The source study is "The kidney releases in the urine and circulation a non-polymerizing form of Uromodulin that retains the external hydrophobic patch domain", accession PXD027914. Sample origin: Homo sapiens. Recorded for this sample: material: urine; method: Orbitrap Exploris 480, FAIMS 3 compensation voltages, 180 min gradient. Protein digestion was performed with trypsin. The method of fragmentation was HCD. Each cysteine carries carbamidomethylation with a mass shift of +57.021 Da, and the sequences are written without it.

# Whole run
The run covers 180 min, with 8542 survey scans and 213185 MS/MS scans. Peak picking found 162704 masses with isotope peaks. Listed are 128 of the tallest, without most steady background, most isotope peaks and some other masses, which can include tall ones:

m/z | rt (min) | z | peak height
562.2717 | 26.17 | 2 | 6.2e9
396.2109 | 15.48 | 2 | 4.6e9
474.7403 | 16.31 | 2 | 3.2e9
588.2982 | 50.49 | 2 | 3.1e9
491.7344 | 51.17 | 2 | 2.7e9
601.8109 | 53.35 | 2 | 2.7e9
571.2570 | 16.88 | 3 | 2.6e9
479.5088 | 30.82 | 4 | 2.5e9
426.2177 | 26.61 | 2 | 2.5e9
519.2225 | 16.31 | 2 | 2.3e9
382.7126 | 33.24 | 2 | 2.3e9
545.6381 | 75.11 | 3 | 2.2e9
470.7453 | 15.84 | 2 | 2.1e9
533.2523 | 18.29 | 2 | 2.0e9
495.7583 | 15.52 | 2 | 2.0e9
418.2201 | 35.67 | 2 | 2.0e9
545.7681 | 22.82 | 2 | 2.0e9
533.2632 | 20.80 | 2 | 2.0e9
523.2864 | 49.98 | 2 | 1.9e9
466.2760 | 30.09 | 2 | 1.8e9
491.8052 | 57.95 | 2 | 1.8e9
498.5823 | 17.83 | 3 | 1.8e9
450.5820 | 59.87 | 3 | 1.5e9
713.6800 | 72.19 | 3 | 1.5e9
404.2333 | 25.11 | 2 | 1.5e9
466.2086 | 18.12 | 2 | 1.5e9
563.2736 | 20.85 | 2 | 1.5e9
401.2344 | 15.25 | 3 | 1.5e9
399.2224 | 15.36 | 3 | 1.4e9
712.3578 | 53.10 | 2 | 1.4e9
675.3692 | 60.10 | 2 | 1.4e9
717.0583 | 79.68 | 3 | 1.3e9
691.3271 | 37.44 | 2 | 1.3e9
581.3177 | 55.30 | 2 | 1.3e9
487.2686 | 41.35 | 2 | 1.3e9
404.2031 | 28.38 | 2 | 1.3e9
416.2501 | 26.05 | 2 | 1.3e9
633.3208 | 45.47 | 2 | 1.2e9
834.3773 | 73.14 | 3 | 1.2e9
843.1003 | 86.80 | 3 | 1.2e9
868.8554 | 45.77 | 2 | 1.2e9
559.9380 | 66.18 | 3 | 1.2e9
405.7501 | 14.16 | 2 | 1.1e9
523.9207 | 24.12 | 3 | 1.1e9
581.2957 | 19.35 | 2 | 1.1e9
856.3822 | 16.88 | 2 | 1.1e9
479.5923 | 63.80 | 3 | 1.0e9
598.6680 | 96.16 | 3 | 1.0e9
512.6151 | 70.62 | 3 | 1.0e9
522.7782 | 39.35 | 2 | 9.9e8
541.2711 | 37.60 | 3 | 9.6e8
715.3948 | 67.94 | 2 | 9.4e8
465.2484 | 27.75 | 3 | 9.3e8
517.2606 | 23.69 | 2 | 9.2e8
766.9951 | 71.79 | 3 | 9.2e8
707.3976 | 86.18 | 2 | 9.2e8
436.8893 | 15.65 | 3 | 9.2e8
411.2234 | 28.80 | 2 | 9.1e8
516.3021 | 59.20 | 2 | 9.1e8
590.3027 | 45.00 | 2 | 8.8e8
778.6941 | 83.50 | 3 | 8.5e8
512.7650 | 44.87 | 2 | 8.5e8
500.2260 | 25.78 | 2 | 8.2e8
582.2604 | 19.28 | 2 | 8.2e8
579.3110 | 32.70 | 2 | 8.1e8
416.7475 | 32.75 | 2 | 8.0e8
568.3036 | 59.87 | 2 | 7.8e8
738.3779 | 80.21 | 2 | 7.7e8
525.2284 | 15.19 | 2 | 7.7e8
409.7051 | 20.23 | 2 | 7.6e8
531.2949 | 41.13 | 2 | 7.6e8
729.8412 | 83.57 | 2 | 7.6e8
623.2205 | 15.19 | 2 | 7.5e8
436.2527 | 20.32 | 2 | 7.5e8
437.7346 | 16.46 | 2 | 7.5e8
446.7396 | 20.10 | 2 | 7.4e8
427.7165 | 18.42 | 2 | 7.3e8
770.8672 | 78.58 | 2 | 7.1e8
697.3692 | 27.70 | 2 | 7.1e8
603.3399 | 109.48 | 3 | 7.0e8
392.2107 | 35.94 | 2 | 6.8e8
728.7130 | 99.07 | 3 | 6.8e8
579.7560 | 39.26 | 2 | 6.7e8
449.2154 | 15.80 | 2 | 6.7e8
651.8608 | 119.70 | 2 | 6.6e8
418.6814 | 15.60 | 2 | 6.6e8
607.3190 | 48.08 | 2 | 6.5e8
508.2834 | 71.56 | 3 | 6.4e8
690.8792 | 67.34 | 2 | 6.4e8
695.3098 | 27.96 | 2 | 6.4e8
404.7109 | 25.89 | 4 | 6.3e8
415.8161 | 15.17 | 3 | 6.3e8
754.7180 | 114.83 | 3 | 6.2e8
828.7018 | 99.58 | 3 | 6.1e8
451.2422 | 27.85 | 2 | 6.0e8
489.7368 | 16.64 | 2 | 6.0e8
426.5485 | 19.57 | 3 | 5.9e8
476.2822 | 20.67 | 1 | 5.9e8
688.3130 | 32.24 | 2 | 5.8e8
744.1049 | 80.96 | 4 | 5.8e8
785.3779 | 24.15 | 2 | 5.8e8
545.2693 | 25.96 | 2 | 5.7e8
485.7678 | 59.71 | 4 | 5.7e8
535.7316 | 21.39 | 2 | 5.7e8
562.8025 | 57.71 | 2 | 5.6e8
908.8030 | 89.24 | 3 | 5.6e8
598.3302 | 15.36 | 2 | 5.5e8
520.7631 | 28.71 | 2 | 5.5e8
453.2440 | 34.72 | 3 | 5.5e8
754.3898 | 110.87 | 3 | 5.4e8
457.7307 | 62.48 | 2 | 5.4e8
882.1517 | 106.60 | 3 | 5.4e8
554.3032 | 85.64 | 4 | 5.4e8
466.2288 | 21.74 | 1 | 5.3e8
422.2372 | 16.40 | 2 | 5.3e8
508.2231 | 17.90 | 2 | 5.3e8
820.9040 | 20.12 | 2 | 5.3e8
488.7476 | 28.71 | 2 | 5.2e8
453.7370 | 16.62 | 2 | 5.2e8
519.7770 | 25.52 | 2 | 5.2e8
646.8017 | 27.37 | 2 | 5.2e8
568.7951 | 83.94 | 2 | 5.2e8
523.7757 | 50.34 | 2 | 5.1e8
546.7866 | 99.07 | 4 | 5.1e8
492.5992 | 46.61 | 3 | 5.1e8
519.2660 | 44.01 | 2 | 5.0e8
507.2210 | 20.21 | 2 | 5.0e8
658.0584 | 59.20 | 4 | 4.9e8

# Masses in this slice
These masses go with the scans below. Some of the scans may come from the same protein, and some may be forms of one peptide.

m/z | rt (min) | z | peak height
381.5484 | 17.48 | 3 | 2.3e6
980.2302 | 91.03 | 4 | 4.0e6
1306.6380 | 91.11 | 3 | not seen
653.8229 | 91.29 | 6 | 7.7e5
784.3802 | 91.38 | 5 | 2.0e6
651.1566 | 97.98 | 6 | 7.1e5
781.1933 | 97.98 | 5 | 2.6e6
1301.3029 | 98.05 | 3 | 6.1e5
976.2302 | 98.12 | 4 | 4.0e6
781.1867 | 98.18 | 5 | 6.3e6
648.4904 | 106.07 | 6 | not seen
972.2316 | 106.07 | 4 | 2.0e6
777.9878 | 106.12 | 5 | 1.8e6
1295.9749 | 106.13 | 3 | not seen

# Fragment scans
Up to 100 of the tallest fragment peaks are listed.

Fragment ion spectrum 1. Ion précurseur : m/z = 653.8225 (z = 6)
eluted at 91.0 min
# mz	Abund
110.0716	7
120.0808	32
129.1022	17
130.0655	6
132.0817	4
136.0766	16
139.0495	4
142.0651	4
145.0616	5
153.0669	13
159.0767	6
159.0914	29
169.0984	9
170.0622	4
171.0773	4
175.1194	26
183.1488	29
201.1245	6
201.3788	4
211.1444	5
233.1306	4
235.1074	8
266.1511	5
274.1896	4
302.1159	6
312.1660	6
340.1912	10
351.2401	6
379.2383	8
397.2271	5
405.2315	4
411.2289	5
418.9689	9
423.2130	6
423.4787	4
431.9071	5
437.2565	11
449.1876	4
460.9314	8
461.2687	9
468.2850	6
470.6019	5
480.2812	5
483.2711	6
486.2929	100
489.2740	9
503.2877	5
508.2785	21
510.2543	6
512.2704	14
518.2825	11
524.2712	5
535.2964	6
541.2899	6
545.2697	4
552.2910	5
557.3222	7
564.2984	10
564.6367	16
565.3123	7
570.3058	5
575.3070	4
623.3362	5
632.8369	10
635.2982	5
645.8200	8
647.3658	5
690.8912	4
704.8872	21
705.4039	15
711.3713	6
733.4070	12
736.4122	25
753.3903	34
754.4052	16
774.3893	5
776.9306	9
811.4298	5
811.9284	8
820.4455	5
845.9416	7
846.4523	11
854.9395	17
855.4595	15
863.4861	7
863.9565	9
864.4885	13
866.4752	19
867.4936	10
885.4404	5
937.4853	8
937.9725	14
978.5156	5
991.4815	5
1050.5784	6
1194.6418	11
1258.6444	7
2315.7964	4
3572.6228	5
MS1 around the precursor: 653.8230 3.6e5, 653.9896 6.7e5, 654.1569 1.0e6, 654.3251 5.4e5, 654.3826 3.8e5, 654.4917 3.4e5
Annotation: 110.0716 (imm. H), 120.0808 (imm. F), 136.0766 (imm. Y), 159.0914 (imm. W), 175.1194 (y1), 274.1896 (y2), 312.1660 (b5++), 397.2271 (int. PLW), 423.2130 (b3), 437.2565 (y3), 449.1876 (int. WDF), 489.2740 (b13+++), 510.2543 (b4), 518.2825 (b14+++), 565.3123 (y4), 623.3362 (b5), 704.8872 (b12++), 733.4070 (b13++), 736.4122 (b6), 753.3903 (y6), 776.9306 (b14++), 811.4298 (b15-H2O++), 811.9284 (b15-NH3++), 820.4455 (b15++), 854.9395 (b16-H2O++), 863.9565 (b16++), 864.4885 (b7), 866.4752 (y7), 937.4853 (b17++)
Candidates: {"REHSLIKPYQGVGSSSM[Oxidation]PLWDFQGSTM[Oxidation]LTSQYVR": "90%"}
Source protein: Vesicular integral-membrane protein VIP36 (LMAN2, Q12907)

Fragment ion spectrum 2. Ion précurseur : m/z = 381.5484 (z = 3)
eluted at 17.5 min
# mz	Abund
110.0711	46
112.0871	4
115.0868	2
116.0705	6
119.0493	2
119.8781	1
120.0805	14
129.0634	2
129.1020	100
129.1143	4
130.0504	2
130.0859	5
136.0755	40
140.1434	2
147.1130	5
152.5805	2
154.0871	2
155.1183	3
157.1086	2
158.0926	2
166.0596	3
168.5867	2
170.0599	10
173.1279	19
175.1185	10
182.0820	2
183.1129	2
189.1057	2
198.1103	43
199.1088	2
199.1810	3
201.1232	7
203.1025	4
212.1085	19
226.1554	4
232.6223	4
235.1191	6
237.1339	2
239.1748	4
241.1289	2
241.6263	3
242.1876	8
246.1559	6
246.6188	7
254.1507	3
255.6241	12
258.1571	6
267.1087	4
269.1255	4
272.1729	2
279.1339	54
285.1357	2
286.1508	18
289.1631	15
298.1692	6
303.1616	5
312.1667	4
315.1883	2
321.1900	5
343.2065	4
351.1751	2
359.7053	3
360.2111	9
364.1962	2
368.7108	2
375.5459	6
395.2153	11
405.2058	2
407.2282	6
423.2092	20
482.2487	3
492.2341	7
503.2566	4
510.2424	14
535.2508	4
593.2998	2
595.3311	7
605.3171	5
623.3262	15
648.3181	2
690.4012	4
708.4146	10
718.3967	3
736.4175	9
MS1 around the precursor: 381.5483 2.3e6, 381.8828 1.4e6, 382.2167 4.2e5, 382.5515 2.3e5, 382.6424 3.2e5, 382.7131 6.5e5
Against scan 1, this peptide measures about 2775.27 Da lighter. Shared peaks include that scan's b3, b4, b5, b5++ and b6.
Annotation: 110.0711 (imm. H), 112.0871 (imm. R-NH3), 129.1143 (a1), 136.0755 (imm. Y), 173.1279 (int. SL-CO), 182.0820 (y1), 183.1129 (int. SL-H2O), 201.1232 (int. SL), 203.1025 (b3-H2O++), 212.1085 (b3++), 226.1554 (int. KP), 242.1876 (int. IK), 246.6188 (b4-H2O++), 255.6241 (b4++), 258.1571 (a2), 267.1087 (int. EH), 269.1255 (b2-NH3), 279.1339 (y2), 286.1508 (b2), 303.1616 (b5-H2O++), 312.1667 (b5++), 359.7053 (b6-H2O++), 368.7108 (b6++), 375.5459 (p-H2O+++), 395.2153 (a3), 407.2282 (y3), 423.2092 (b3), 482.2487 (a4), 492.2341 (b4-H2O), 510.2424 (b4), 595.3311 (a5), 605.3171 (b5-H2O), 623.3262 (b5), 708.4146 (a6), 718.3967 (b6-H2O), 736.4175 (b6)
Candidates: {"REHSLIKPY": "99%"}
Source protein: Vesicular integral-membrane protein VIP36 (LMAN2, Q12907)

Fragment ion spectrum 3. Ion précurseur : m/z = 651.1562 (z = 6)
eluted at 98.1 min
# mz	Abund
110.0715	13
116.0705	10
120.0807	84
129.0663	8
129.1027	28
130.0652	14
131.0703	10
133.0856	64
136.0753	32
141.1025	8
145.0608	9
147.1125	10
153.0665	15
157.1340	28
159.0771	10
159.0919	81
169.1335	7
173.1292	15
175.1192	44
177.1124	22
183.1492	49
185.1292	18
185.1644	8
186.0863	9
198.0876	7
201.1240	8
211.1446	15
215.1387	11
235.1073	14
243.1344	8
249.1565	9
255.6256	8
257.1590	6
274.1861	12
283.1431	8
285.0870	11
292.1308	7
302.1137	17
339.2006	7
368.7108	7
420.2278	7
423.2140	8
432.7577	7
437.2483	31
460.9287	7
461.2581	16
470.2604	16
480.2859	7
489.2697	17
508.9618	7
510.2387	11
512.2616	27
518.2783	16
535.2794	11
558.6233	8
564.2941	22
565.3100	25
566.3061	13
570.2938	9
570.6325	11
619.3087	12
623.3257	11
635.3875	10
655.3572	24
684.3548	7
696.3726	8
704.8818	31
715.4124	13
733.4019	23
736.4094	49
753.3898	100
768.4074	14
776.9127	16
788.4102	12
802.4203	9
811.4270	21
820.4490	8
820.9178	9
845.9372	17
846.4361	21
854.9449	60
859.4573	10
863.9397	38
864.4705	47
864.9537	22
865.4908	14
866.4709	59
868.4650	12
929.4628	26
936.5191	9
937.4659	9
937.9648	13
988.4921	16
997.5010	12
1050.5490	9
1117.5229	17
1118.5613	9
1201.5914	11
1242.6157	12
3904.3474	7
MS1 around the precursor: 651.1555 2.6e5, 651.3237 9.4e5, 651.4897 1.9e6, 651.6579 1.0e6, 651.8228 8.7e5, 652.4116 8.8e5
Against scan 1, this peptide measures about 16.00 Da lighter. The peaks in common include scan 1's b16++, b17++, y1, y2, y3, y4, y6 and y7.
Annotation: 110.0715 (imm. H), 120.0807 (imm. F), 136.0753 (imm. Y), 145.0608 (int. GS), 159.0919 (imm. W), 173.1292 (int. SL-CO), 175.1192 (y1), 183.1492 (int. PL-CO), 186.0863 (int. QG), 201.1240 (int. SL), 211.1446 (int. PL), 215.1387 (int. LT), 255.6256 (b4++), 257.1590 (y2-NH3), 274.1861 (y2), 292.1308 (int. YQ), 302.1137 (int. WD), 368.7108 (b6++), 420.2278 (y3-NH3), 423.2140 (b3), 432.7577 (b7++), 437.2483 (y3), 470.2604 (b12+++), 489.2697 (b13+++), 510.2387 (b4), 518.2783 (b14+++), 565.3100 (y4), 623.3257 (b5), 655.3572 (b11++), 696.3726 (b12-NH3++), 704.8818 (b12++), 733.4019 (b13++), 736.4094 (b6), 753.3898 (y6), 768.4074 (b14-NH3++), 776.9127 (b14++), 811.4270 (b15-H2O++), 854.9449 (b16-H2O++), 863.9397 (b16++), 866.4709 (y7), 937.4659 (b17++), 937.9648 (b17++ iso1), 997.5010 (y8), 1242.6157 (y11)
Candidates: {"REHSLIKPYQGVGSSSM[Oxidation]PLWDFQGSTMLTSQYVR": "90%", "REHSLIKPYQGVGSSSMPLWDFQGSTM[Oxidation]LTSQYVR": "5%"}
Too few site-determining ions to place the modification firmly.
Source protein: Vesicular integral-membrane protein VIP36 (LMAN2, Q12907)

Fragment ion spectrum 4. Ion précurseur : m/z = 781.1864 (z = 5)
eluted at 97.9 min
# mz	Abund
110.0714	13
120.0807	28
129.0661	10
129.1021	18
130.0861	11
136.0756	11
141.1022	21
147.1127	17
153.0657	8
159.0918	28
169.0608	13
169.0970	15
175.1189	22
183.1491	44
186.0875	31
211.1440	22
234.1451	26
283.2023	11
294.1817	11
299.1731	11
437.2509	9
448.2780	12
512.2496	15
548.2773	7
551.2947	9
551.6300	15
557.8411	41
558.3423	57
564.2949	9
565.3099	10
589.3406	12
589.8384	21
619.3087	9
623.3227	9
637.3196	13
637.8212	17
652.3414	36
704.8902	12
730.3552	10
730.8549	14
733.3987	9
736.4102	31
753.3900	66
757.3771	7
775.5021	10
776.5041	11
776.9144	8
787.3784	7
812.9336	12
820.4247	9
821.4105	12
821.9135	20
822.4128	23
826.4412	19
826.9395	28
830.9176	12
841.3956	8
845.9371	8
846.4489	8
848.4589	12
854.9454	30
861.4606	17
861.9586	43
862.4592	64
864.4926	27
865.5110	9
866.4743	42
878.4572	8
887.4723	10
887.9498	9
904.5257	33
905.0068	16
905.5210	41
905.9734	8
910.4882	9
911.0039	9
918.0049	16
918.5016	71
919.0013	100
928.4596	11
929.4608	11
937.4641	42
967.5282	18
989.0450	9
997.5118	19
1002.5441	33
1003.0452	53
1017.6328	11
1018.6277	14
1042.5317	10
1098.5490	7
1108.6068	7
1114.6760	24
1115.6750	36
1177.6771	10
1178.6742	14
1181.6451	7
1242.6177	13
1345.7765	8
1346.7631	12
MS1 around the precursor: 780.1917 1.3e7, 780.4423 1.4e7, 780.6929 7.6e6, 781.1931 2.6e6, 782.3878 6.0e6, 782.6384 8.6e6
Same neutral mass as scan 3, in a different charge state and at about the same time. The peaks in common include scan 3's b17++, y1, y3, y4, y6, y7, y8 and y11.
Annotation: 110.0714 (imm. H), 120.0807 (imm. F), 136.0756 (imm. Y), 159.0918 (imm. W), 175.1189 (y1), 437.2509 (y3), 512.2496 (int. PLWD), 548.2773 (y4-NH3), 565.3099 (y4), 623.3227 (b5), 652.3414 (y5), 704.8902 (b12++), 733.3987 (b13++), 736.4102 (b6), 753.3900 (y6), 757.3771 (b20+++), 776.9144 (b14++), 787.3784 (int. PLWDFQ), 820.4247 (b15++), 848.4589 (y7-H2O), 854.9454 (b16-H2O++), 866.4743 (y7), 928.4596 (b17-H2O++), 937.4641 (b17++), 997.5118 (y8), 1042.5317 (b19++), 1098.5490 (y9), 1242.6177 (y11)
Candidates: {"REHSLIKPYQGVGSSSM[Oxidation]PLWDFQGSTMLTSQYVR": "99%"}
Source protein: Vesicular integral-membrane protein VIP36 (LMAN2, Q12907)

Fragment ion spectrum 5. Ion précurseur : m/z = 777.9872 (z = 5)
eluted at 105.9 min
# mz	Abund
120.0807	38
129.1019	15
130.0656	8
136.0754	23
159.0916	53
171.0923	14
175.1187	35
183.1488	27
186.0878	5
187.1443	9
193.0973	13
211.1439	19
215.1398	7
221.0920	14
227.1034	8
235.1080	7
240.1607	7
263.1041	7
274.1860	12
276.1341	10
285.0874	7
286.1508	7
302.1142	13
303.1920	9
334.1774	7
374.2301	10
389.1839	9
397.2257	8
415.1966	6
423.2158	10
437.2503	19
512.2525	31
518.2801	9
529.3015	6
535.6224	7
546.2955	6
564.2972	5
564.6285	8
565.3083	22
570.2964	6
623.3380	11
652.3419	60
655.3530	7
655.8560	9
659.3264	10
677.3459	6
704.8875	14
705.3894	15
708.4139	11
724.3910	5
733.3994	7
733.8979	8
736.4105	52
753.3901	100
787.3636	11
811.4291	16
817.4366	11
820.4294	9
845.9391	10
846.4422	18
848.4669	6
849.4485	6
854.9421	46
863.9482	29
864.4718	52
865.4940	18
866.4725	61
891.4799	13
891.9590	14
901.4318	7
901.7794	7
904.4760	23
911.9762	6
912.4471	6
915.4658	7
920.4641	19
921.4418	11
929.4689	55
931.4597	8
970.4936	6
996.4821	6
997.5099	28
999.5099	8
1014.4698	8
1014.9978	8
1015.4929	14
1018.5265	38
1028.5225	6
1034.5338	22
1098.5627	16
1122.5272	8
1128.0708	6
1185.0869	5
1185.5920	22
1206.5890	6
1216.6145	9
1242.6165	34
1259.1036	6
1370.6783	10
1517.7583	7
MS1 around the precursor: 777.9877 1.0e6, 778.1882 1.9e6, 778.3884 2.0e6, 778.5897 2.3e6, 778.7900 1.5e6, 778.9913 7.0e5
Relative to scan 3, the neutral mass is about 15.99 Da lighter. The peaks in common include that scan's y1, y2, y3, y4, y6, y7, y8 and y11. Shifted by that mass, divided by the ion's charge: scan 3's b17++ to 929.4689.
Annotation: 120.0807 (imm. F), 136.0754 (imm. Y), 159.0916 (imm. W), 175.1187 (y1), 183.1488 (int. PL-CO), 186.0878 (int. QG), 187.1443 (int. LT-CO), 211.1439 (int. PL), 215.1398 (int. LT), 235.1080 (int. DF-CO), 263.1041 (int. DF), 274.1860 (y2), 276.1341 (int. FQ), 286.1508 (b2), 302.1142 (int. WD), 389.1839 (int. PYQ), 397.2257 (int. PLW), 415.1966 (int. LWD), 437.2503 (y3), 512.2525 (int. PLWD), 518.2801 (b14+++), 565.3083 (y4), 652.3419 (y5), 655.3530 (b11++), 655.8560 (b11++ iso1), 704.8875 (b12++), 705.3894 (b12++ iso1), 708.4139 (a6), 724.3910 (b13-H2O++), 733.3994 (b13++), 733.8979 (b13++ iso1), 736.4105 (b6), 753.3901 (y6), 811.4291 (b15-H2O++), 820.4294 (b15++), 848.4669 (y7-H2O), 849.4485 (y7-NH3), 854.9421 (b16-H2O++), 863.9482 (b16++), 866.4725 (y7), 920.4641 (b17-H2O++), 929.4689 (b17++), 997.5099 (y8), 1014.9978 (y17++), 1015.4929 (y17++ iso1), 1034.5338 (b19++), 1098.5627 (y9), 1185.0869 (b21++), 1185.5920 (y10), 1242.6165 (y11), 1370.6783 (y12)
Candidates: {"REHSLIKPYQGVGSSSMPLWDFQGSTMLTSQYVR": "99%"}
Source protein: Vesicular integral-membrane protein VIP36 (LMAN2, Q12907)

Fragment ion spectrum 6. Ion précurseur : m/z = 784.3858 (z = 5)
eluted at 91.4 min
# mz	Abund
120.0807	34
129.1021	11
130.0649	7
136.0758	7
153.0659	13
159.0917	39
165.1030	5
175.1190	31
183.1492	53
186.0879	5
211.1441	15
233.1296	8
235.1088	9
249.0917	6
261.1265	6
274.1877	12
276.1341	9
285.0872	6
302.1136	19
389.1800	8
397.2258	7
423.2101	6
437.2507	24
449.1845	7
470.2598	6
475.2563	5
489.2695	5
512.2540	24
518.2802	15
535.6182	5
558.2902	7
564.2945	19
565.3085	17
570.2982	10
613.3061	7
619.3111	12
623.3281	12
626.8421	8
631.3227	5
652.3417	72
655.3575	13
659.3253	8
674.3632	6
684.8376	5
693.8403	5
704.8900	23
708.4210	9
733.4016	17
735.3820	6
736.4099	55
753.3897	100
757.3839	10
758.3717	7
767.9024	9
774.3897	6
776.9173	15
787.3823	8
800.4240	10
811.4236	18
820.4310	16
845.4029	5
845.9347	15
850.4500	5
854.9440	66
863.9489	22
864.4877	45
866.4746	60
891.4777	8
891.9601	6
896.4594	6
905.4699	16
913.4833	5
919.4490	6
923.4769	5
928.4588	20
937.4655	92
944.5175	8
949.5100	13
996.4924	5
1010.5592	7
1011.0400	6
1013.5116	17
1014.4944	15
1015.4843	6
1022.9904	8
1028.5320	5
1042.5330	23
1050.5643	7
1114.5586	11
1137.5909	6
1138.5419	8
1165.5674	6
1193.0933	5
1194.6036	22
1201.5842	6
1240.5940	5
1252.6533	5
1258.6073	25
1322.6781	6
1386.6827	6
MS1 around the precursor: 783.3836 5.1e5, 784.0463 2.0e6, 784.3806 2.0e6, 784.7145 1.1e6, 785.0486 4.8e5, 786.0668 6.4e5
Same neutral mass as scan 1, at another charge and at about the same time. The peaks in common include scan 1's b16++, b17++, y1, y2, y3, y4, y6 and y7.
Annotation: 120.0807 (imm. F), 136.0758 (imm. Y), 159.0917 (imm. W), 175.1190 (y1), 183.1492 (int. PL-CO), 186.0879 (int. QG), 211.1441 (int. PL), 249.0917 (int. TM[Oxidation]), 261.1265 (int. M[Oxidation]L), 274.1877 (y2), 276.1341 (int. FQ), 302.1136 (int. WD), 389.1800 (int. PYQ), 397.2258 (int. PLW), 423.2101 (b3), 437.2507 (y3), 449.1845 (int. WDF), 470.2598 (b12+++), 489.2695 (b13+++), 512.2540 (int. PLWD), 518.2802 (b14+++), 565.3085 (y4), 623.3281 (b5), 626.8421 (b10++), 652.3417 (y5), 655.3575 (b11++), 684.8376 (y12-H2O++), 693.8403 (y12++), 704.8900 (b12++), 708.4210 (a6), 733.4016 (b13++), 735.3820 (y6-H2O), 736.4099 (b6), 753.3897 (y6), 757.3839 (b20+++), 758.3717 (y13-H2O++), 776.9173 (b14++), 787.3823 (int. PLWDFQ), 811.4236 (b15-H2O++), 820.4310 (b15++), 854.9440 (b16-H2O++), 863.9489 (b16++), 866.4746 (y7), 928.4588 (b17-H2O++), 937.4655 (b17++), 949.5100 (y8-CH4SO), 1013.5116 (y8), 1022.9904 (y17++), 1042.5330 (b19++), 1050.5643 (y9-CH4SO), 1114.5586 (y9), 1137.5909 (y10-CH4SO), 1193.0933 (b21++), 1201.5842 (y10), 1240.5940 (y11-H2O), 1258.6073 (y11), 1322.6781 (y12-CH4SO)
Candidates: {"REHSLIKPYQGVGSSSM[Oxidation]PLWDFQGSTM[Oxidation]LTSQYVR": "99%"}
Source protein: Vesicular integral-membrane protein VIP36 (LMAN2, Q12907)

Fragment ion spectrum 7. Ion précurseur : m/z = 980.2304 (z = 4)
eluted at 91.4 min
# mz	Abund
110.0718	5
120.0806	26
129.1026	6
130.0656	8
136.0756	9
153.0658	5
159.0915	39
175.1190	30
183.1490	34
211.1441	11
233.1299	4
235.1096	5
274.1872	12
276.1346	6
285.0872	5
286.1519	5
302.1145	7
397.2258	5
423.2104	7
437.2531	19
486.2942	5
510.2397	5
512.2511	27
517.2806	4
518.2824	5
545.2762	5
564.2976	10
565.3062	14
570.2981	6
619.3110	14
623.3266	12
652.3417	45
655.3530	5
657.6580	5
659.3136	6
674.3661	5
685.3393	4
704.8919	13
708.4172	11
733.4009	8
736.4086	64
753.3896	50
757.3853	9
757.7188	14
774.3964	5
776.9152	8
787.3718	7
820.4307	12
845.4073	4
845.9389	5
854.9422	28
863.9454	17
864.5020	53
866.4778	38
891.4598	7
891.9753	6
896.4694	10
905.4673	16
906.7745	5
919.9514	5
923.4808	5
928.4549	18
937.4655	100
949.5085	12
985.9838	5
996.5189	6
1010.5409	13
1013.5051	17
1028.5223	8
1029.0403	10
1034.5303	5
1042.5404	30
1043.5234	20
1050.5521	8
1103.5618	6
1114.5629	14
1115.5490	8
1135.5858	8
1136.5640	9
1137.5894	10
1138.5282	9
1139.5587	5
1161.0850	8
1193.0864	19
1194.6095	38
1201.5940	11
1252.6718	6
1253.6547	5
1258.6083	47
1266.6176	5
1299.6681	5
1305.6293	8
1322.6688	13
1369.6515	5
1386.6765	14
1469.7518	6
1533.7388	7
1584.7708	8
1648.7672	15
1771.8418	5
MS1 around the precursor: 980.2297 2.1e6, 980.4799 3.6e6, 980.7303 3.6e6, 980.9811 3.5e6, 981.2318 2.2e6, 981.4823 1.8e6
The same neutral mass as scan 6, at another charge and at about the same time. Shared peaks include that scan's y4, y5, y6, y7, y8, y9, y10 and y11.
Annotation: 110.0718 (imm. H), 120.0806 (imm. F), 136.0756 (imm. Y), 159.0915 (imm. W), 175.1190 (y1), 183.1490 (int. PL-CO), 211.1441 (int. PL), 274.1872 (y2), 276.1346 (int. FQ), 286.1519 (b2), 302.1145 (int. WD), 397.2258 (int. PLW), 423.2104 (b3), 437.2531 (y3), 510.2397 (b4), 512.2511 (int. PLWD), 517.2806 (int. KPYQ), 518.2824 (b14+++), 545.2762 (int. PYQGV), 565.3062 (y4), 623.3266 (b5), 652.3417 (y5), 655.3530 (b11++), 657.6580 (b18+++), 704.8919 (b12++), 708.4172 (a6), 733.4009 (b13++), 736.4086 (b6), 753.3896 (y6), 757.3853 (b20+++), 757.7188 (b20+++ iso1), 776.9152 (b14++), 820.4307 (b15++), 854.9422 (b16-H2O++), 863.9454 (b16++), 864.5020 (b7), 866.4778 (y7), 928.4549 (b17-H2O++), 937.4655 (b17++), 949.5085 (y8-CH4SO), 985.9838 (b18++), 1013.5051 (y8), 1042.5404 (b19++), 1050.5521 (y9-CH4SO), 1114.5629 (y9), 1135.5858 (b20++), 1137.5894 (y10-CH4SO), 1193.0864 (b21++), 1194.6095 (y11-CH4SO), 1201.5940 (y10), 1252.6718 (b10), 1258.6083 (y11), 1266.6176 (b22++), 1322.6688 (y12-CH4SO), 1369.6515 (y12-NH3), 1386.6765 (y12), 1533.7388 (y13), 1584.7708 (y14-CH4SO), 1648.7672 (y14)
Candidates: {"REHSLIKPYQGVGSSSM[Oxidation]PLWDFQGSTM[Oxidation]LTSQYVR": "99%"}
Source protein: Vesicular integral-membrane protein VIP36 (LMAN2, Q12907)

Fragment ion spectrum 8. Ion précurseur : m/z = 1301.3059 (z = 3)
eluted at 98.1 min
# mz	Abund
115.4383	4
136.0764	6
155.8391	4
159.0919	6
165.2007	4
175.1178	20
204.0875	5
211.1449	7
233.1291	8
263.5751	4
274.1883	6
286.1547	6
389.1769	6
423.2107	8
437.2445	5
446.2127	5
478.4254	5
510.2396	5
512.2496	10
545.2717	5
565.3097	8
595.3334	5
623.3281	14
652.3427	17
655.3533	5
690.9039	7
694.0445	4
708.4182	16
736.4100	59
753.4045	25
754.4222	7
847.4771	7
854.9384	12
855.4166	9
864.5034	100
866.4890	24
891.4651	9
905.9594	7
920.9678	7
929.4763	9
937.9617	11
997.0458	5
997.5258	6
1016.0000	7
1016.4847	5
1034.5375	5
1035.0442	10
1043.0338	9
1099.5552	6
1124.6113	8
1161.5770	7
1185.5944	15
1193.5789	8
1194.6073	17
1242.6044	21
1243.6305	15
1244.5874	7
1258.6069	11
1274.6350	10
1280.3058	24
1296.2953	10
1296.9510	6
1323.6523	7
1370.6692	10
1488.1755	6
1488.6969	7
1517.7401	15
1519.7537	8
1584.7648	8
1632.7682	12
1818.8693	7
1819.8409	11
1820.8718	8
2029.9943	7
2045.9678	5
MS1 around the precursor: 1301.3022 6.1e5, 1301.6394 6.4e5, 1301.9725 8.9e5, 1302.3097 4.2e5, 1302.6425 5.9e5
Same neutral mass as scan 4, at another charge and at about the same time. The peaks in common include scan 4's b6, y1, y3, y4, y5, y7, y8 and y11.
Annotation: 136.0764 (imm. Y), 159.0919 (imm. W), 175.1178 (y1), 211.1449 (int. PL), 274.1883 (y2), 286.1547 (b2), 423.2107 (b3), 437.2445 (y3), 510.2396 (b4), 512.2496 (int. PLWD), 545.2717 (int. PYQGV), 565.3097 (y4), 595.3334 (a5), 623.3281 (b5), 652.3427 (y5), 655.3533 (b11++), 708.4182 (a6), 736.4100 (b6), 847.4771 (b7-NH3), 854.9384 (b16-H2O++), 864.5034 (b7), 866.4890 (y7), 997.5258 (y8), 1124.6113 (b9), 1185.5944 (y10), 1242.6044 (y11), 1370.6692 (y12), 1517.7401 (y13), 1632.7682 (y14), 1818.8693 (y15)
Candidates: {"REHSLIKPYQGVGSSSM[Oxidation]PLWDFQGSTMLTSQYVR": "95%"}
Source protein: Vesicular integral-membrane protein VIP36 (LMAN2, Q12907)

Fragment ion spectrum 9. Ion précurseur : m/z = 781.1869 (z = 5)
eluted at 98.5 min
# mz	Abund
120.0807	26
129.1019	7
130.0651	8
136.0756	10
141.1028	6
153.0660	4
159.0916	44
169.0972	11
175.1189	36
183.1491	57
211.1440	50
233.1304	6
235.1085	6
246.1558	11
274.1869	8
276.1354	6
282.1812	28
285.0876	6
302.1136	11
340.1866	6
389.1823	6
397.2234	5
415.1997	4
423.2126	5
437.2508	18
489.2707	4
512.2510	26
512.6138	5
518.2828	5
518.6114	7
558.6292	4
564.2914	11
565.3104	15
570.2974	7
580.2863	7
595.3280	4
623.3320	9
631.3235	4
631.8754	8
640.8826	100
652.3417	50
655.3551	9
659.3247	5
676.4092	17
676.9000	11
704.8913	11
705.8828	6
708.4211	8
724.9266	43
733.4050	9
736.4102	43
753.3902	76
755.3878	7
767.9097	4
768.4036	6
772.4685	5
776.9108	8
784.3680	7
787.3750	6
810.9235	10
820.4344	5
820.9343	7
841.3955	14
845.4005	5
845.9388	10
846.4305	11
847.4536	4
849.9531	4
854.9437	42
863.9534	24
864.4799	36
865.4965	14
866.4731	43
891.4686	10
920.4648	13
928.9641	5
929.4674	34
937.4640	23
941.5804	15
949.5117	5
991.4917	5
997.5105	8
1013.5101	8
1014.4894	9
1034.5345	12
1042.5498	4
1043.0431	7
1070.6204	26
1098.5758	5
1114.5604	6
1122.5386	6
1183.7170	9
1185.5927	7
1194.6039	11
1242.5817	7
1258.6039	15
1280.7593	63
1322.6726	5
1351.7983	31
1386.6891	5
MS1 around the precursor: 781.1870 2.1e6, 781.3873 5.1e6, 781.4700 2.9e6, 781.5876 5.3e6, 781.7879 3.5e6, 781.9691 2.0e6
Same neutral mass as scan 8, at another charge and at about the same time. A modification may sit on another residue here, which would move the fragments between the two sites. Shared peaks include that scan's b6, b11++, y1, y2, y3, y4, y5 and y7.
Annotation: 120.0807 (imm. F), 136.0756 (imm. Y), 159.0916 (imm. W), 175.1189 (y1), 183.1491 (int. PL-CO), 211.1440 (int. PL), 274.1869 (y2), 276.1354 (int. FQ), 302.1136 (int. WD), 389.1823 (int. PYQ), 397.2234 (int. PLW), 415.1997 (int. LWD), 423.2126 (b3), 437.2508 (y3), 489.2707 (b13+++), 512.2510 (int. PLWD), 518.2828 (b14+++), 565.3104 (y4), 595.3280 (a5), 623.3320 (b5), 652.3417 (y5), 655.3551 (b11++), 659.3247 (int. PLWDF), 704.8913 (b12++), 708.4211 (a6), 733.4050 (b13++), 736.4102 (b6), 753.3902 (y6), 767.9097 (b14-H2O++), 768.4036 (b14-NH3++), 776.9108 (b14++), 787.3750 (int. PLWDFQ), 820.4344 (b15++), 820.9343 (b15++ iso1), 854.9437 (b16-H2O++), 863.9534 (b16++), 866.4731 (y7), 920.4648 (b17-H2O++), 929.4674 (b17++), 949.5117 (y8-CH4SO), 1013.5101 (y8), 1014.4894 (y17-NH3++), 1034.5345 (b19++), 1114.5604 (y9), 1258.6039 (y11), 1322.6726 (b23++), 1386.6891 (y12)
Candidates: {"REHSLIKPYQGVGSSSMPLWDFQGSTM[Oxidation]LTSQYVR": "98%"}
Source protein: Vesicular integral-membrane protein VIP36 (LMAN2, Q12907)

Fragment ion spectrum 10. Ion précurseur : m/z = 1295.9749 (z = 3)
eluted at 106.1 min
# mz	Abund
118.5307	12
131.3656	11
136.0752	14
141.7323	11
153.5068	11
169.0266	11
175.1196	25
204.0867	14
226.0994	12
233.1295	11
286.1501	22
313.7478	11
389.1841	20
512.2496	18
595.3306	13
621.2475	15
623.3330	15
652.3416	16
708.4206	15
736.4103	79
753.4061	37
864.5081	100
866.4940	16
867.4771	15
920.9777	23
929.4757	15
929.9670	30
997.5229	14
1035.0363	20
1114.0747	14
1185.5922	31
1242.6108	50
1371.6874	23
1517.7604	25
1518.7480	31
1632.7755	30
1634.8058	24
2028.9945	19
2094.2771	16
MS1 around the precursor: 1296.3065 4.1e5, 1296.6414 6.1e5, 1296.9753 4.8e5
Same neutral mass as scan 5, at another charge and at about the same time. The peaks in common include that scan's b2, b6, b17++, y1, y5, y8, y10 and y11.
Annotation: 136.0752 (imm. Y), 175.1196 (y1), 286.1501 (b2), 389.1841 (int. PYQ), 512.2496 (int. PLWD), 595.3306 (a5), 623.3330 (b5), 652.3416 (y5), 708.4206 (a6), 736.4103 (b6), 864.5081 (b7), 929.4757 (b17++), 997.5229 (y8), 1185.5922 (y10), 1242.6108 (y11), 1517.7604 (y13), 1632.7755 (y14), 2028.9945 (y17)
Candidates: {"REHSLIKPYQGVGSSSMPLWDFQGSTMLTSQYVR": "90%"}
Source protein: Vesicular integral-membrane protein VIP36 (LMAN2, Q12907)

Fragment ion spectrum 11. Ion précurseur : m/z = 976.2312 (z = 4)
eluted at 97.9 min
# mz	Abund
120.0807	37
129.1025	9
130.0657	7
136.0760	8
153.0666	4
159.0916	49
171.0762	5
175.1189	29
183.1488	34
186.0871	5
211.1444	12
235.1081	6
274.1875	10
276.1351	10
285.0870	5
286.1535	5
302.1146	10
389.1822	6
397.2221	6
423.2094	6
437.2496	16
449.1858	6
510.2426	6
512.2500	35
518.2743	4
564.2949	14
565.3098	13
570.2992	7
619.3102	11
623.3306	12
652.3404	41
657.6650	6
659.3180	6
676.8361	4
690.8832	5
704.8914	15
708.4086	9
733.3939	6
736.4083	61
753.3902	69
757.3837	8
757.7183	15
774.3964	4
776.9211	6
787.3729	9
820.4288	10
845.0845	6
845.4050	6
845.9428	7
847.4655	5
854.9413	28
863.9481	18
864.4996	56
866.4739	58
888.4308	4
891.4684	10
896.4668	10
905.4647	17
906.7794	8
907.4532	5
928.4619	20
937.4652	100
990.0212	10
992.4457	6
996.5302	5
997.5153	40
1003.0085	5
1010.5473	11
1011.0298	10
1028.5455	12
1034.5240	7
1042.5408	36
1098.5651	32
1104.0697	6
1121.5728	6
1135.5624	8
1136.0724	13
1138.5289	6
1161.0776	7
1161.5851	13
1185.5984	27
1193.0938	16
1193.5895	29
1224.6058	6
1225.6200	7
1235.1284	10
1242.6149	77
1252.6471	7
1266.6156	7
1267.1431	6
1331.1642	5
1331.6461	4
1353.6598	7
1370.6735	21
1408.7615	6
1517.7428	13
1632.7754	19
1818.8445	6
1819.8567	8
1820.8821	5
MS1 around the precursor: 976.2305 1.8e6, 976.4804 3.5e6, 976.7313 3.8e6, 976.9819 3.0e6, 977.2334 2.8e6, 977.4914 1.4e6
Same neutral mass as scan 4, at another charge and at about the same time. Shared peaks include scan 4's y3, y4, y5, y6, y7, y8, y9 and y11.
Annotation: 120.0807 (imm. F), 136.0760 (imm. Y), 159.0916 (imm. W), 175.1189 (y1), 183.1488 (int. PL-CO), 186.0871 (int. QG), 211.1444 (int. PL), 274.1875 (y2), 276.1351 (int. FQ), 286.1535 (b2), 302.1146 (int. WD), 389.1822 (int. PYQ), 397.2221 (int. PLW), 423.2094 (b3), 437.2496 (y3), 449.1858 (int. WDF), 510.2426 (b4), 512.2500 (int. PLWD), 518.2743 (b14+++), 565.3098 (y4), 623.3306 (b5), 652.3404 (y5), 657.6650 (b18+++), 659.3180 (int. PLWDF), 676.8361 (y12-H2O++), 704.8914 (b12++), 733.3939 (b13++), 736.4083 (b6), 753.3902 (y6), 757.3837 (b20+++), 757.7183 (b20+++ iso1), 776.9211 (b14++), 787.3729 (int. PLWDFQ), 820.4288 (b15++), 847.4655 (b7-NH3), 854.9413 (b16-H2O++), 863.9481 (b16++), 864.4996 (b7), 866.4739 (y7), 928.4619 (b17-H2O++), 937.4652 (b17++), 997.5153 (y8), 1042.5408 (b19++), 1098.5651 (y9), 1135.5624 (b20++), 1136.0724 (b20++ iso1), 1185.5984 (y10), 1193.0938 (b21++), 1193.5895 (b21++ iso1), 1224.6058 (y11-H2O), 1242.6149 (y11), 1266.6156 (b22++), 1353.6598 (y12-NH3), 1370.6735 (y12), 1408.7615 (b12), 1517.7428 (y13), 1632.7754 (y14), 1818.8445 (y15), 1819.8567 (y15 iso1)
Candidates: {"REHSLIKPYQGVGSSSM[Oxidation]PLWDFQGSTMLTSQYVR": "99%"}
Source protein: Vesicular integral-membrane protein VIP36 (LMAN2, Q12907)

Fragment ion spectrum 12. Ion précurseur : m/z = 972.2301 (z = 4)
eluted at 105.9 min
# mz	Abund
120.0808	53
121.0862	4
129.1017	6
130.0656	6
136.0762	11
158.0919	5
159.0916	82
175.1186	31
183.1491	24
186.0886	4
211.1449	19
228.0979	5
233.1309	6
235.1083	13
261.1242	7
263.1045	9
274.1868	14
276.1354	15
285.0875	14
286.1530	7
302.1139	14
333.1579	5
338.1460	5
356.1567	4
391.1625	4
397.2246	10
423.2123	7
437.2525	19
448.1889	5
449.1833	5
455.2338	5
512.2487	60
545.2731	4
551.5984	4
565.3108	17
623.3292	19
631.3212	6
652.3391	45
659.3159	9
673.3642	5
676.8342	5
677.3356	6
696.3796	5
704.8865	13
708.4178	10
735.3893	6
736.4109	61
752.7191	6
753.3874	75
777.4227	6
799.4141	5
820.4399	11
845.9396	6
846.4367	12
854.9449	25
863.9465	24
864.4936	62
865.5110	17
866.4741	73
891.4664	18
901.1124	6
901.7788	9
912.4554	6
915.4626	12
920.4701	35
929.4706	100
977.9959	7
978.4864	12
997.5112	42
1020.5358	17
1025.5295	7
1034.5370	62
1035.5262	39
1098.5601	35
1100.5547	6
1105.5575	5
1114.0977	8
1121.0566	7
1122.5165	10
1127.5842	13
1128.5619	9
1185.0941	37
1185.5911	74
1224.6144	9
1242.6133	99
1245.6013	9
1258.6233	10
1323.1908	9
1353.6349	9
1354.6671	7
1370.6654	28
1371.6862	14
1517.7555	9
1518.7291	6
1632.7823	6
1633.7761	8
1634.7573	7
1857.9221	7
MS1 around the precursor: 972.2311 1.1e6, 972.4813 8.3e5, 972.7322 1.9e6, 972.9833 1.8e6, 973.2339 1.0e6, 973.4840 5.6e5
The same neutral mass as scan 5, in a different charge state and at about the same time. Shared peaks include that scan's y5, y6, y7, y8, y9, y10, y11 and y12.
Annotation: 120.0808 (imm. F), 136.0762 (imm. Y), 158.0919 (y1-NH3), 159.0916 (imm. W), 175.1186 (y1), 183.1491 (int. PL-CO), 186.0886 (int. QG), 211.1449 (int. PL), 233.1309 (int. PY-CO), 235.1083 (int. DF-CO), 261.1242 (int. PY), 263.1045 (int. DF), 274.1868 (y2), 276.1354 (int. FQ), 286.1530 (b2), 302.1139 (int. WD), 333.1579 (int. FQG), 391.1625 (int. DFQ), 397.2246 (int. PLW), 423.2123 (b3), 437.2525 (y3), 449.1833 (int. WDF), 512.2487 (int. PLWD), 545.2731 (int. PYQGV), 565.3108 (y4), 623.3292 (b5), 652.3391 (y5), 659.3159 (int. PLWDF), 676.8342 (y12-H2O++), 677.3356 (y12-NH3++), 696.3796 (b12-NH3++), 704.8865 (b12++), 708.4178 (a6), 735.3893 (y6-H2O), 736.4109 (b6), 753.3874 (y6), 820.4399 (b15++), 854.9449 (b16-H2O++), 863.9465 (b16++), 864.4936 (b7), 866.4741 (y7), 901.1124 (b24+++), 920.4701 (b17-H2O++), 929.4706 (b17++), 977.9959 (b18++), 997.5112 (y8), 1025.5295 (b19-H2O++), 1034.5370 (b19++), 1098.5601 (y9), 1127.5842 (b20++), 1185.0941 (b21++), 1185.5911 (y10), 1224.6144 (y11-H2O), 1242.6133 (y11), 1258.6233 (b22++), 1353.6349 (y12-NH3), 1370.6654 (y12), 1517.7555 (y13), 1632.7823 (y14), 1633.7761 (y14 iso1), 1857.9221 (b17)
Candidates: {"REHSLIKPYQGVGSSSMPLWDFQGSTMLTSQYVR": "99%"}
Source protein: Vesicular integral-membrane protein VIP36 (LMAN2, Q12907)

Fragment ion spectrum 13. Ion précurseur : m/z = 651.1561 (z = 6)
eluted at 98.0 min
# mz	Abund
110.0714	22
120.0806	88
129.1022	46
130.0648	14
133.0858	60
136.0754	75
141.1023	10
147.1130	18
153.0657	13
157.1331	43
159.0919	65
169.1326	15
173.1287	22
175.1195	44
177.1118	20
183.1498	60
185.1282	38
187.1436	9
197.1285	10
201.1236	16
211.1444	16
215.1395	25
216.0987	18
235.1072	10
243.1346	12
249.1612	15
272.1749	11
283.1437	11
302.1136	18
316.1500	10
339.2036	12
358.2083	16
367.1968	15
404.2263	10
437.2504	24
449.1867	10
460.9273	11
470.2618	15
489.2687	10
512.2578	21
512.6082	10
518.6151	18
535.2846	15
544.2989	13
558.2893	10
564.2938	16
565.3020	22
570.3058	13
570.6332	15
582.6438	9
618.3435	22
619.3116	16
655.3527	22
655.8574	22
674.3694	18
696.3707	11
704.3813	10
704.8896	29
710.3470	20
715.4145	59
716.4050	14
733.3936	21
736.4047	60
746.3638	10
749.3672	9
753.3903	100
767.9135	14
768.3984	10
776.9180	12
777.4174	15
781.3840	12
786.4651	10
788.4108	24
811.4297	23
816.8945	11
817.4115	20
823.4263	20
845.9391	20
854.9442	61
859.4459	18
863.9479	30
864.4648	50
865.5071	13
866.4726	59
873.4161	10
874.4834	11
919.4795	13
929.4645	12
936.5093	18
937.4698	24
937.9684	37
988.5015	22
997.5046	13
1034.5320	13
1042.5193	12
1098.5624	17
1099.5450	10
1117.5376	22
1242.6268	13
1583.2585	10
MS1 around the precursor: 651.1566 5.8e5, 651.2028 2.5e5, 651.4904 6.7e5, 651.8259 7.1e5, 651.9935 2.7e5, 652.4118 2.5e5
Same precursor as scan 3 and at about the same time. Recurring here: that scan's b17++, y1, y3, y4, y6, y7, y8 and y11.
Annotation: 110.0714 (imm. H), 120.0806 (imm. F), 136.0754 (imm. Y), 159.0919 (imm. W), 173.1287 (int. SL-CO), 175.1195 (y1), 183.1498 (int. PL-CO), 187.1436 (int. LT-CO), 197.1285 (int. LT-H2O), 201.1236 (int. SL), 211.1444 (int. PL), 215.1395 (int. LT), 216.0987 (int. SQ), 302.1136 (int. WD), 437.2504 (y3), 470.2618 (b12+++), 489.2687 (b13+++), 565.3020 (y4), 655.3527 (b11++), 655.8574 (b11++ iso1), 696.3707 (b12-NH3++), 704.8896 (b12++), 733.3936 (b13++), 736.4047 (b6), 753.3903 (y6), 767.9135 (b14-H2O++), 768.3984 (b14-NH3++), 776.9180 (b14++), 777.4174 (b14++ iso1), 811.4297 (b15-H2O++), 816.8945 (y14++), 854.9442 (b16-H2O++), 863.9479 (b16++), 866.4726 (y7), 937.4698 (b17++), 937.9684 (b17++ iso1), 997.5046 (y8), 1042.5193 (b19++), 1098.5624 (y9), 1242.6268 (y11)
Candidates: {"REHSLIKPYQGVGSSSM[Oxidation]PLWDFQGSTMLTSQYVR": "98%"}
Source protein: Vesicular integral-membrane protein VIP36 (LMAN2, Q12907)

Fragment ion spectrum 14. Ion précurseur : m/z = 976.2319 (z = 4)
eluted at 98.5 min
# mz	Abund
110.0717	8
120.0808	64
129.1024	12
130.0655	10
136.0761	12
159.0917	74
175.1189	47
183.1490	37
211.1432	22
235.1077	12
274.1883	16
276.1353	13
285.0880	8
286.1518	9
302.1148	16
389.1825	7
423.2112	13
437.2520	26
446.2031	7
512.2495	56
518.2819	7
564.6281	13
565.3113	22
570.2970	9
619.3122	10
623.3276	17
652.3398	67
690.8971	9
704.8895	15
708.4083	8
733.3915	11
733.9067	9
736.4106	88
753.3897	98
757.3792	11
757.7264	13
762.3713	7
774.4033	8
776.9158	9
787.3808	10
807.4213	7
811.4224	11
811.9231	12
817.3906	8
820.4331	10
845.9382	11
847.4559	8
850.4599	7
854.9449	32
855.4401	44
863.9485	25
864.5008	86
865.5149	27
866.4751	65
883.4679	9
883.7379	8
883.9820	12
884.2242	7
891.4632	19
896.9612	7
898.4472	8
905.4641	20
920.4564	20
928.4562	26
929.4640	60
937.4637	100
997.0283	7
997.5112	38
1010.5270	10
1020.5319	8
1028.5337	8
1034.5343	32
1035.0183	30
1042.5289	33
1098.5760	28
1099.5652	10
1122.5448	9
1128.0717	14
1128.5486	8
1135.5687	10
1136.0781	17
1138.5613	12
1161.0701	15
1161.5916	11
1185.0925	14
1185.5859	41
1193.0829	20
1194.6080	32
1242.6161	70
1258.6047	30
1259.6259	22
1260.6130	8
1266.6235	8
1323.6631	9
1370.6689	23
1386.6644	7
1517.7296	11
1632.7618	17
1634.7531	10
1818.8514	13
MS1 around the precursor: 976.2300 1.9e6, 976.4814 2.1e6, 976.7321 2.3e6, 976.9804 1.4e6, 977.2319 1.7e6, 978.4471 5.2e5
Same neutral mass as scan 9, in a different charge state and at about the same time. A modification may sit on another residue here, which would move the fragments between the two sites. The peaks in common include scan 9's b16++, y1, y2, y3, y4, y5, y6 and y7.
Annotation: 110.0717 (imm. H), 120.0808 (imm. F), 136.0761 (imm. Y), 159.0917 (imm. W), 175.1189 (y1), 183.1490 (int. PL-CO), 211.1432 (int. PL), 274.1883 (y2), 276.1353 (int. FQ), 286.1518 (b2), 302.1148 (int. WD), 389.1825 (int. PYQ), 423.2112 (b3), 437.2520 (y3), 446.2031 (int. PYQG), 512.2495 (int. PLWD), 518.2819 (b14+++), 565.3113 (y4), 623.3276 (b5), 652.3398 (y5), 704.8895 (b12++), 733.3915 (b13++), 736.4106 (b6), 753.3897 (y6), 757.3792 (b20+++), 776.9158 (b14++), 787.3808 (int. PLWDFQ), 811.4224 (b15-H2O++), 811.9231 (b15-NH3++), 820.4331 (b15++), 854.9449 (b16-H2O++), 855.4401 (b16-NH3++), 863.9485 (b16++), 864.5008 (b7), 866.4751 (y7), 928.4562 (b17-H2O++), 937.4637 (b17++), 997.5112 (y8), 1042.5289 (b19++), 1098.5760 (y9), 1135.5687 (b20++), 1136.0781 (b20++ iso1), 1185.5859 (y10), 1193.0829 (b21++), 1242.6161 (y11), 1266.6235 (b22++), 1370.6689 (y12), 1517.7296 (y13), 1632.7618 (y14), 1818.8514 (y15)
Candidates: {"REHSLIKPYQGVGSSSM[Oxidation]PLWDFQGSTMLTSQYVR": "99%"}
Source protein: Vesicular integral-membrane protein VIP36 (LMAN2, Q12907)

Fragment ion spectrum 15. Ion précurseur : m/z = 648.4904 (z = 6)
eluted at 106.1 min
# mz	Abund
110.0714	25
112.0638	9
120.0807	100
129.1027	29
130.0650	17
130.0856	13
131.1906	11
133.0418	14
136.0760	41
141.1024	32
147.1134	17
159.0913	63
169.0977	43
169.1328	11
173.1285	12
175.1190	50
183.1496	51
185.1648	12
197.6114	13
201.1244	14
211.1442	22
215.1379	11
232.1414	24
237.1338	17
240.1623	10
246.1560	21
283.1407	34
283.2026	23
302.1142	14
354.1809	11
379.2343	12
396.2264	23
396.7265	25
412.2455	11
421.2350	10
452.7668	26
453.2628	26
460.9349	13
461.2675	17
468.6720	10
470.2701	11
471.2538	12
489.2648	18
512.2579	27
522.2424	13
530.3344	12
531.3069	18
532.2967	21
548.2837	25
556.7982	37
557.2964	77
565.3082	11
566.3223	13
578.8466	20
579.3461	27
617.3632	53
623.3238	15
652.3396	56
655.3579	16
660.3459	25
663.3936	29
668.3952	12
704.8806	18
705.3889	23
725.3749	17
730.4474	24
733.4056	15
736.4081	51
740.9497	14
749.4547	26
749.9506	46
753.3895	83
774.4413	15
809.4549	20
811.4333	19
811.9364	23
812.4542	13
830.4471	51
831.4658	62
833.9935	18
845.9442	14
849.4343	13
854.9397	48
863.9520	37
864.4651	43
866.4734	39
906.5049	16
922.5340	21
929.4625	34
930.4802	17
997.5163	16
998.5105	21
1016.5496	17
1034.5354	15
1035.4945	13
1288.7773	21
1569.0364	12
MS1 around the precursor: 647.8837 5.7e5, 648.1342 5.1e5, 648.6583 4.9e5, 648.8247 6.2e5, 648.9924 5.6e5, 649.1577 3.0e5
The same neutral mass as scan 5, at another charge and at about the same time. Shared peaks include scan 5's b17++, b19++, y1, y4, y5, y6, y7 and y8.
Annotation: 110.0714 (imm. H), 120.0807 (imm. F), 136.0760 (imm. Y), 159.0913 (imm. W), 175.1190 (y1), 470.2701 (b12+++), 489.2648 (b13+++), 548.2837 (y4-NH3), 565.3082 (y4), 623.3238 (b5), 652.3396 (y5), 655.3579 (b11++), 704.8806 (b12++), 733.4056 (b13++), 736.4081 (b6), 753.3895 (y6), 811.4333 (b15-H2O++), 811.9364 (b15-H2O++ iso1), 849.4343 (y7-NH3), 854.9397 (b16-H2O++), 863.9520 (b16++), 866.4734 (y7), 929.4625 (b17++), 997.5163 (y8), 1034.5354 (b19++)
Candidates: {"REHSLIKPYQGVGSSSMPLWDFQGSTMLTSQYVR": "90%"}
Source protein: Vesicular integral-membrane protein VIP36 (LMAN2, Q12907)

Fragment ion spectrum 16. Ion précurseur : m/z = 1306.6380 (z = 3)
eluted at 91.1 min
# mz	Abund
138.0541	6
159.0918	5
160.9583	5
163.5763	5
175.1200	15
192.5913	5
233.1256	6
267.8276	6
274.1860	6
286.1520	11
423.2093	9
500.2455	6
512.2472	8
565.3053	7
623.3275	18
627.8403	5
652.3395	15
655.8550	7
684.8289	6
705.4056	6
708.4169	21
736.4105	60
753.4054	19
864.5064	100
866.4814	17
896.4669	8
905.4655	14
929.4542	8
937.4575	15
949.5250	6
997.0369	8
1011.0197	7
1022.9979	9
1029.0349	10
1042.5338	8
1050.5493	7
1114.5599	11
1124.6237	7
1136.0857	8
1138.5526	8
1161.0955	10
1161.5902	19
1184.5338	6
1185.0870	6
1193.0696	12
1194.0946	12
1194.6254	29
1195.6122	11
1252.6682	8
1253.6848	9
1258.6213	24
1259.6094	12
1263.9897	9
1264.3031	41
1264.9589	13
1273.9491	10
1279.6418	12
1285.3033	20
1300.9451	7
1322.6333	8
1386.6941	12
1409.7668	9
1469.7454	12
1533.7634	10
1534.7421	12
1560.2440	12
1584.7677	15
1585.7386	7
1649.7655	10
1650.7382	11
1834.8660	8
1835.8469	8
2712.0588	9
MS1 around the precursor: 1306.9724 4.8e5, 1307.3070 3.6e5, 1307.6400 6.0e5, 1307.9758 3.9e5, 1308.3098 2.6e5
Same neutral mass as scan 7, in a different charge state and at about the same time. The peaks in common include scan 7's y2, y4, y5, y7, y9, y11, y12 and y13.
Annotation: 159.0918 (imm. W), 175.1200 (y1), 274.1860 (y2), 286.1520 (b2), 423.2093 (b3), 565.3053 (y4), 623.3275 (b5), 652.3395 (y5), 684.8289 (y12-H2O++), 708.4169 (a6), 736.4105 (b6), 864.5064 (b7), 866.4814 (y7), 937.4575 (b17++), 1022.9979 (y17++), 1042.5338 (b19++), 1114.5599 (y9), 1124.6237 (b9), 1193.0696 (b21++), 1252.6682 (b10), 1258.6213 (y11), 1285.3033 (p-CH4SO+++), 1300.9451 (p-NH3+++), 1386.6941 (y12), 1469.7454 (y13-CH4SO), 1533.7634 (y13), 1584.7677 (y14-CH4SO), 1834.8660 (y15)
Candidates: {"REHSLIKPYQGVGSSSM[Oxidation]PLWDFQGSTM[Oxidation]LTSQYVR": "99%"}
Source protein: Vesicular integral-membrane protein VIP36 (LMAN2, Q12907)

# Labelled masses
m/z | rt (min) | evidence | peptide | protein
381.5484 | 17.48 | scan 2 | REHSLIKPY | LMAN2
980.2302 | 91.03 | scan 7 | REHSLIKPYQGVGSSSM[Oxidation]PLWDFQGSTM[Oxidation]LTSQYVR | LMAN2
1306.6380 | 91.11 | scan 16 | REHSLIKPYQGVGSSSM[Oxidation]PLWDFQGSTM[Oxidation]LTSQYVR | LMAN2
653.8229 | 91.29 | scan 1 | REHSLIKPYQGVGSSSM[Oxidation]PLWDFQGSTM[Oxidation]LTSQYVR | LMAN2
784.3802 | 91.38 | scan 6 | REHSLIKPYQGVGSSSM[Oxidation]PLWDFQGSTM[Oxidation]LTSQYVR | LMAN2
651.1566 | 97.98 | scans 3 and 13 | REHSLIKPYQGVGSSSM[Oxidation]PLWDFQGSTMLTSQYVR | LMAN2
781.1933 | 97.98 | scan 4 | REHSLIKPYQGVGSSSM[Oxidation]PLWDFQGSTMLTSQYVR | LMAN2
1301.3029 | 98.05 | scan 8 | REHSLIKPYQGVGSSSM[Oxidation]PLWDFQGSTMLTSQYVR | LMAN2
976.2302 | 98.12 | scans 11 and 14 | REHSLIKPYQGVGSSSM[Oxidation]PLWDFQGSTMLTSQYVR | LMAN2
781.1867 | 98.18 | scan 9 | REHSLIKPYQGVGSSSMPLWDFQGSTM[Oxidation]LTSQYVR | LMAN2
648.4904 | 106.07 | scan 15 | REHSLIKPYQGVGSSSMPLWDFQGSTMLTSQYVR | LMAN2
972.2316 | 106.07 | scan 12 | REHSLIKPYQGVGSSSMPLWDFQGSTMLTSQYVR | LMAN2
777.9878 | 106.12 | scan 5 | REHSLIKPYQGVGSSSMPLWDFQGSTMLTSQYVR | LMAN2
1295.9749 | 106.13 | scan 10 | REHSLIKPYQGVGSSSMPLWDFQGSTMLTSQYVR | LMAN2

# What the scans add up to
- Scans 1, 2, 3, 4, 5, 6, 7, 8, 9, 10, 11, 12, 13, 14, 15 and 16: 2 peptides of Vesicular integral-membrane protein VIP36 (LMAN2, Q12907). These scans cover residues 56-89 of its 356 residues.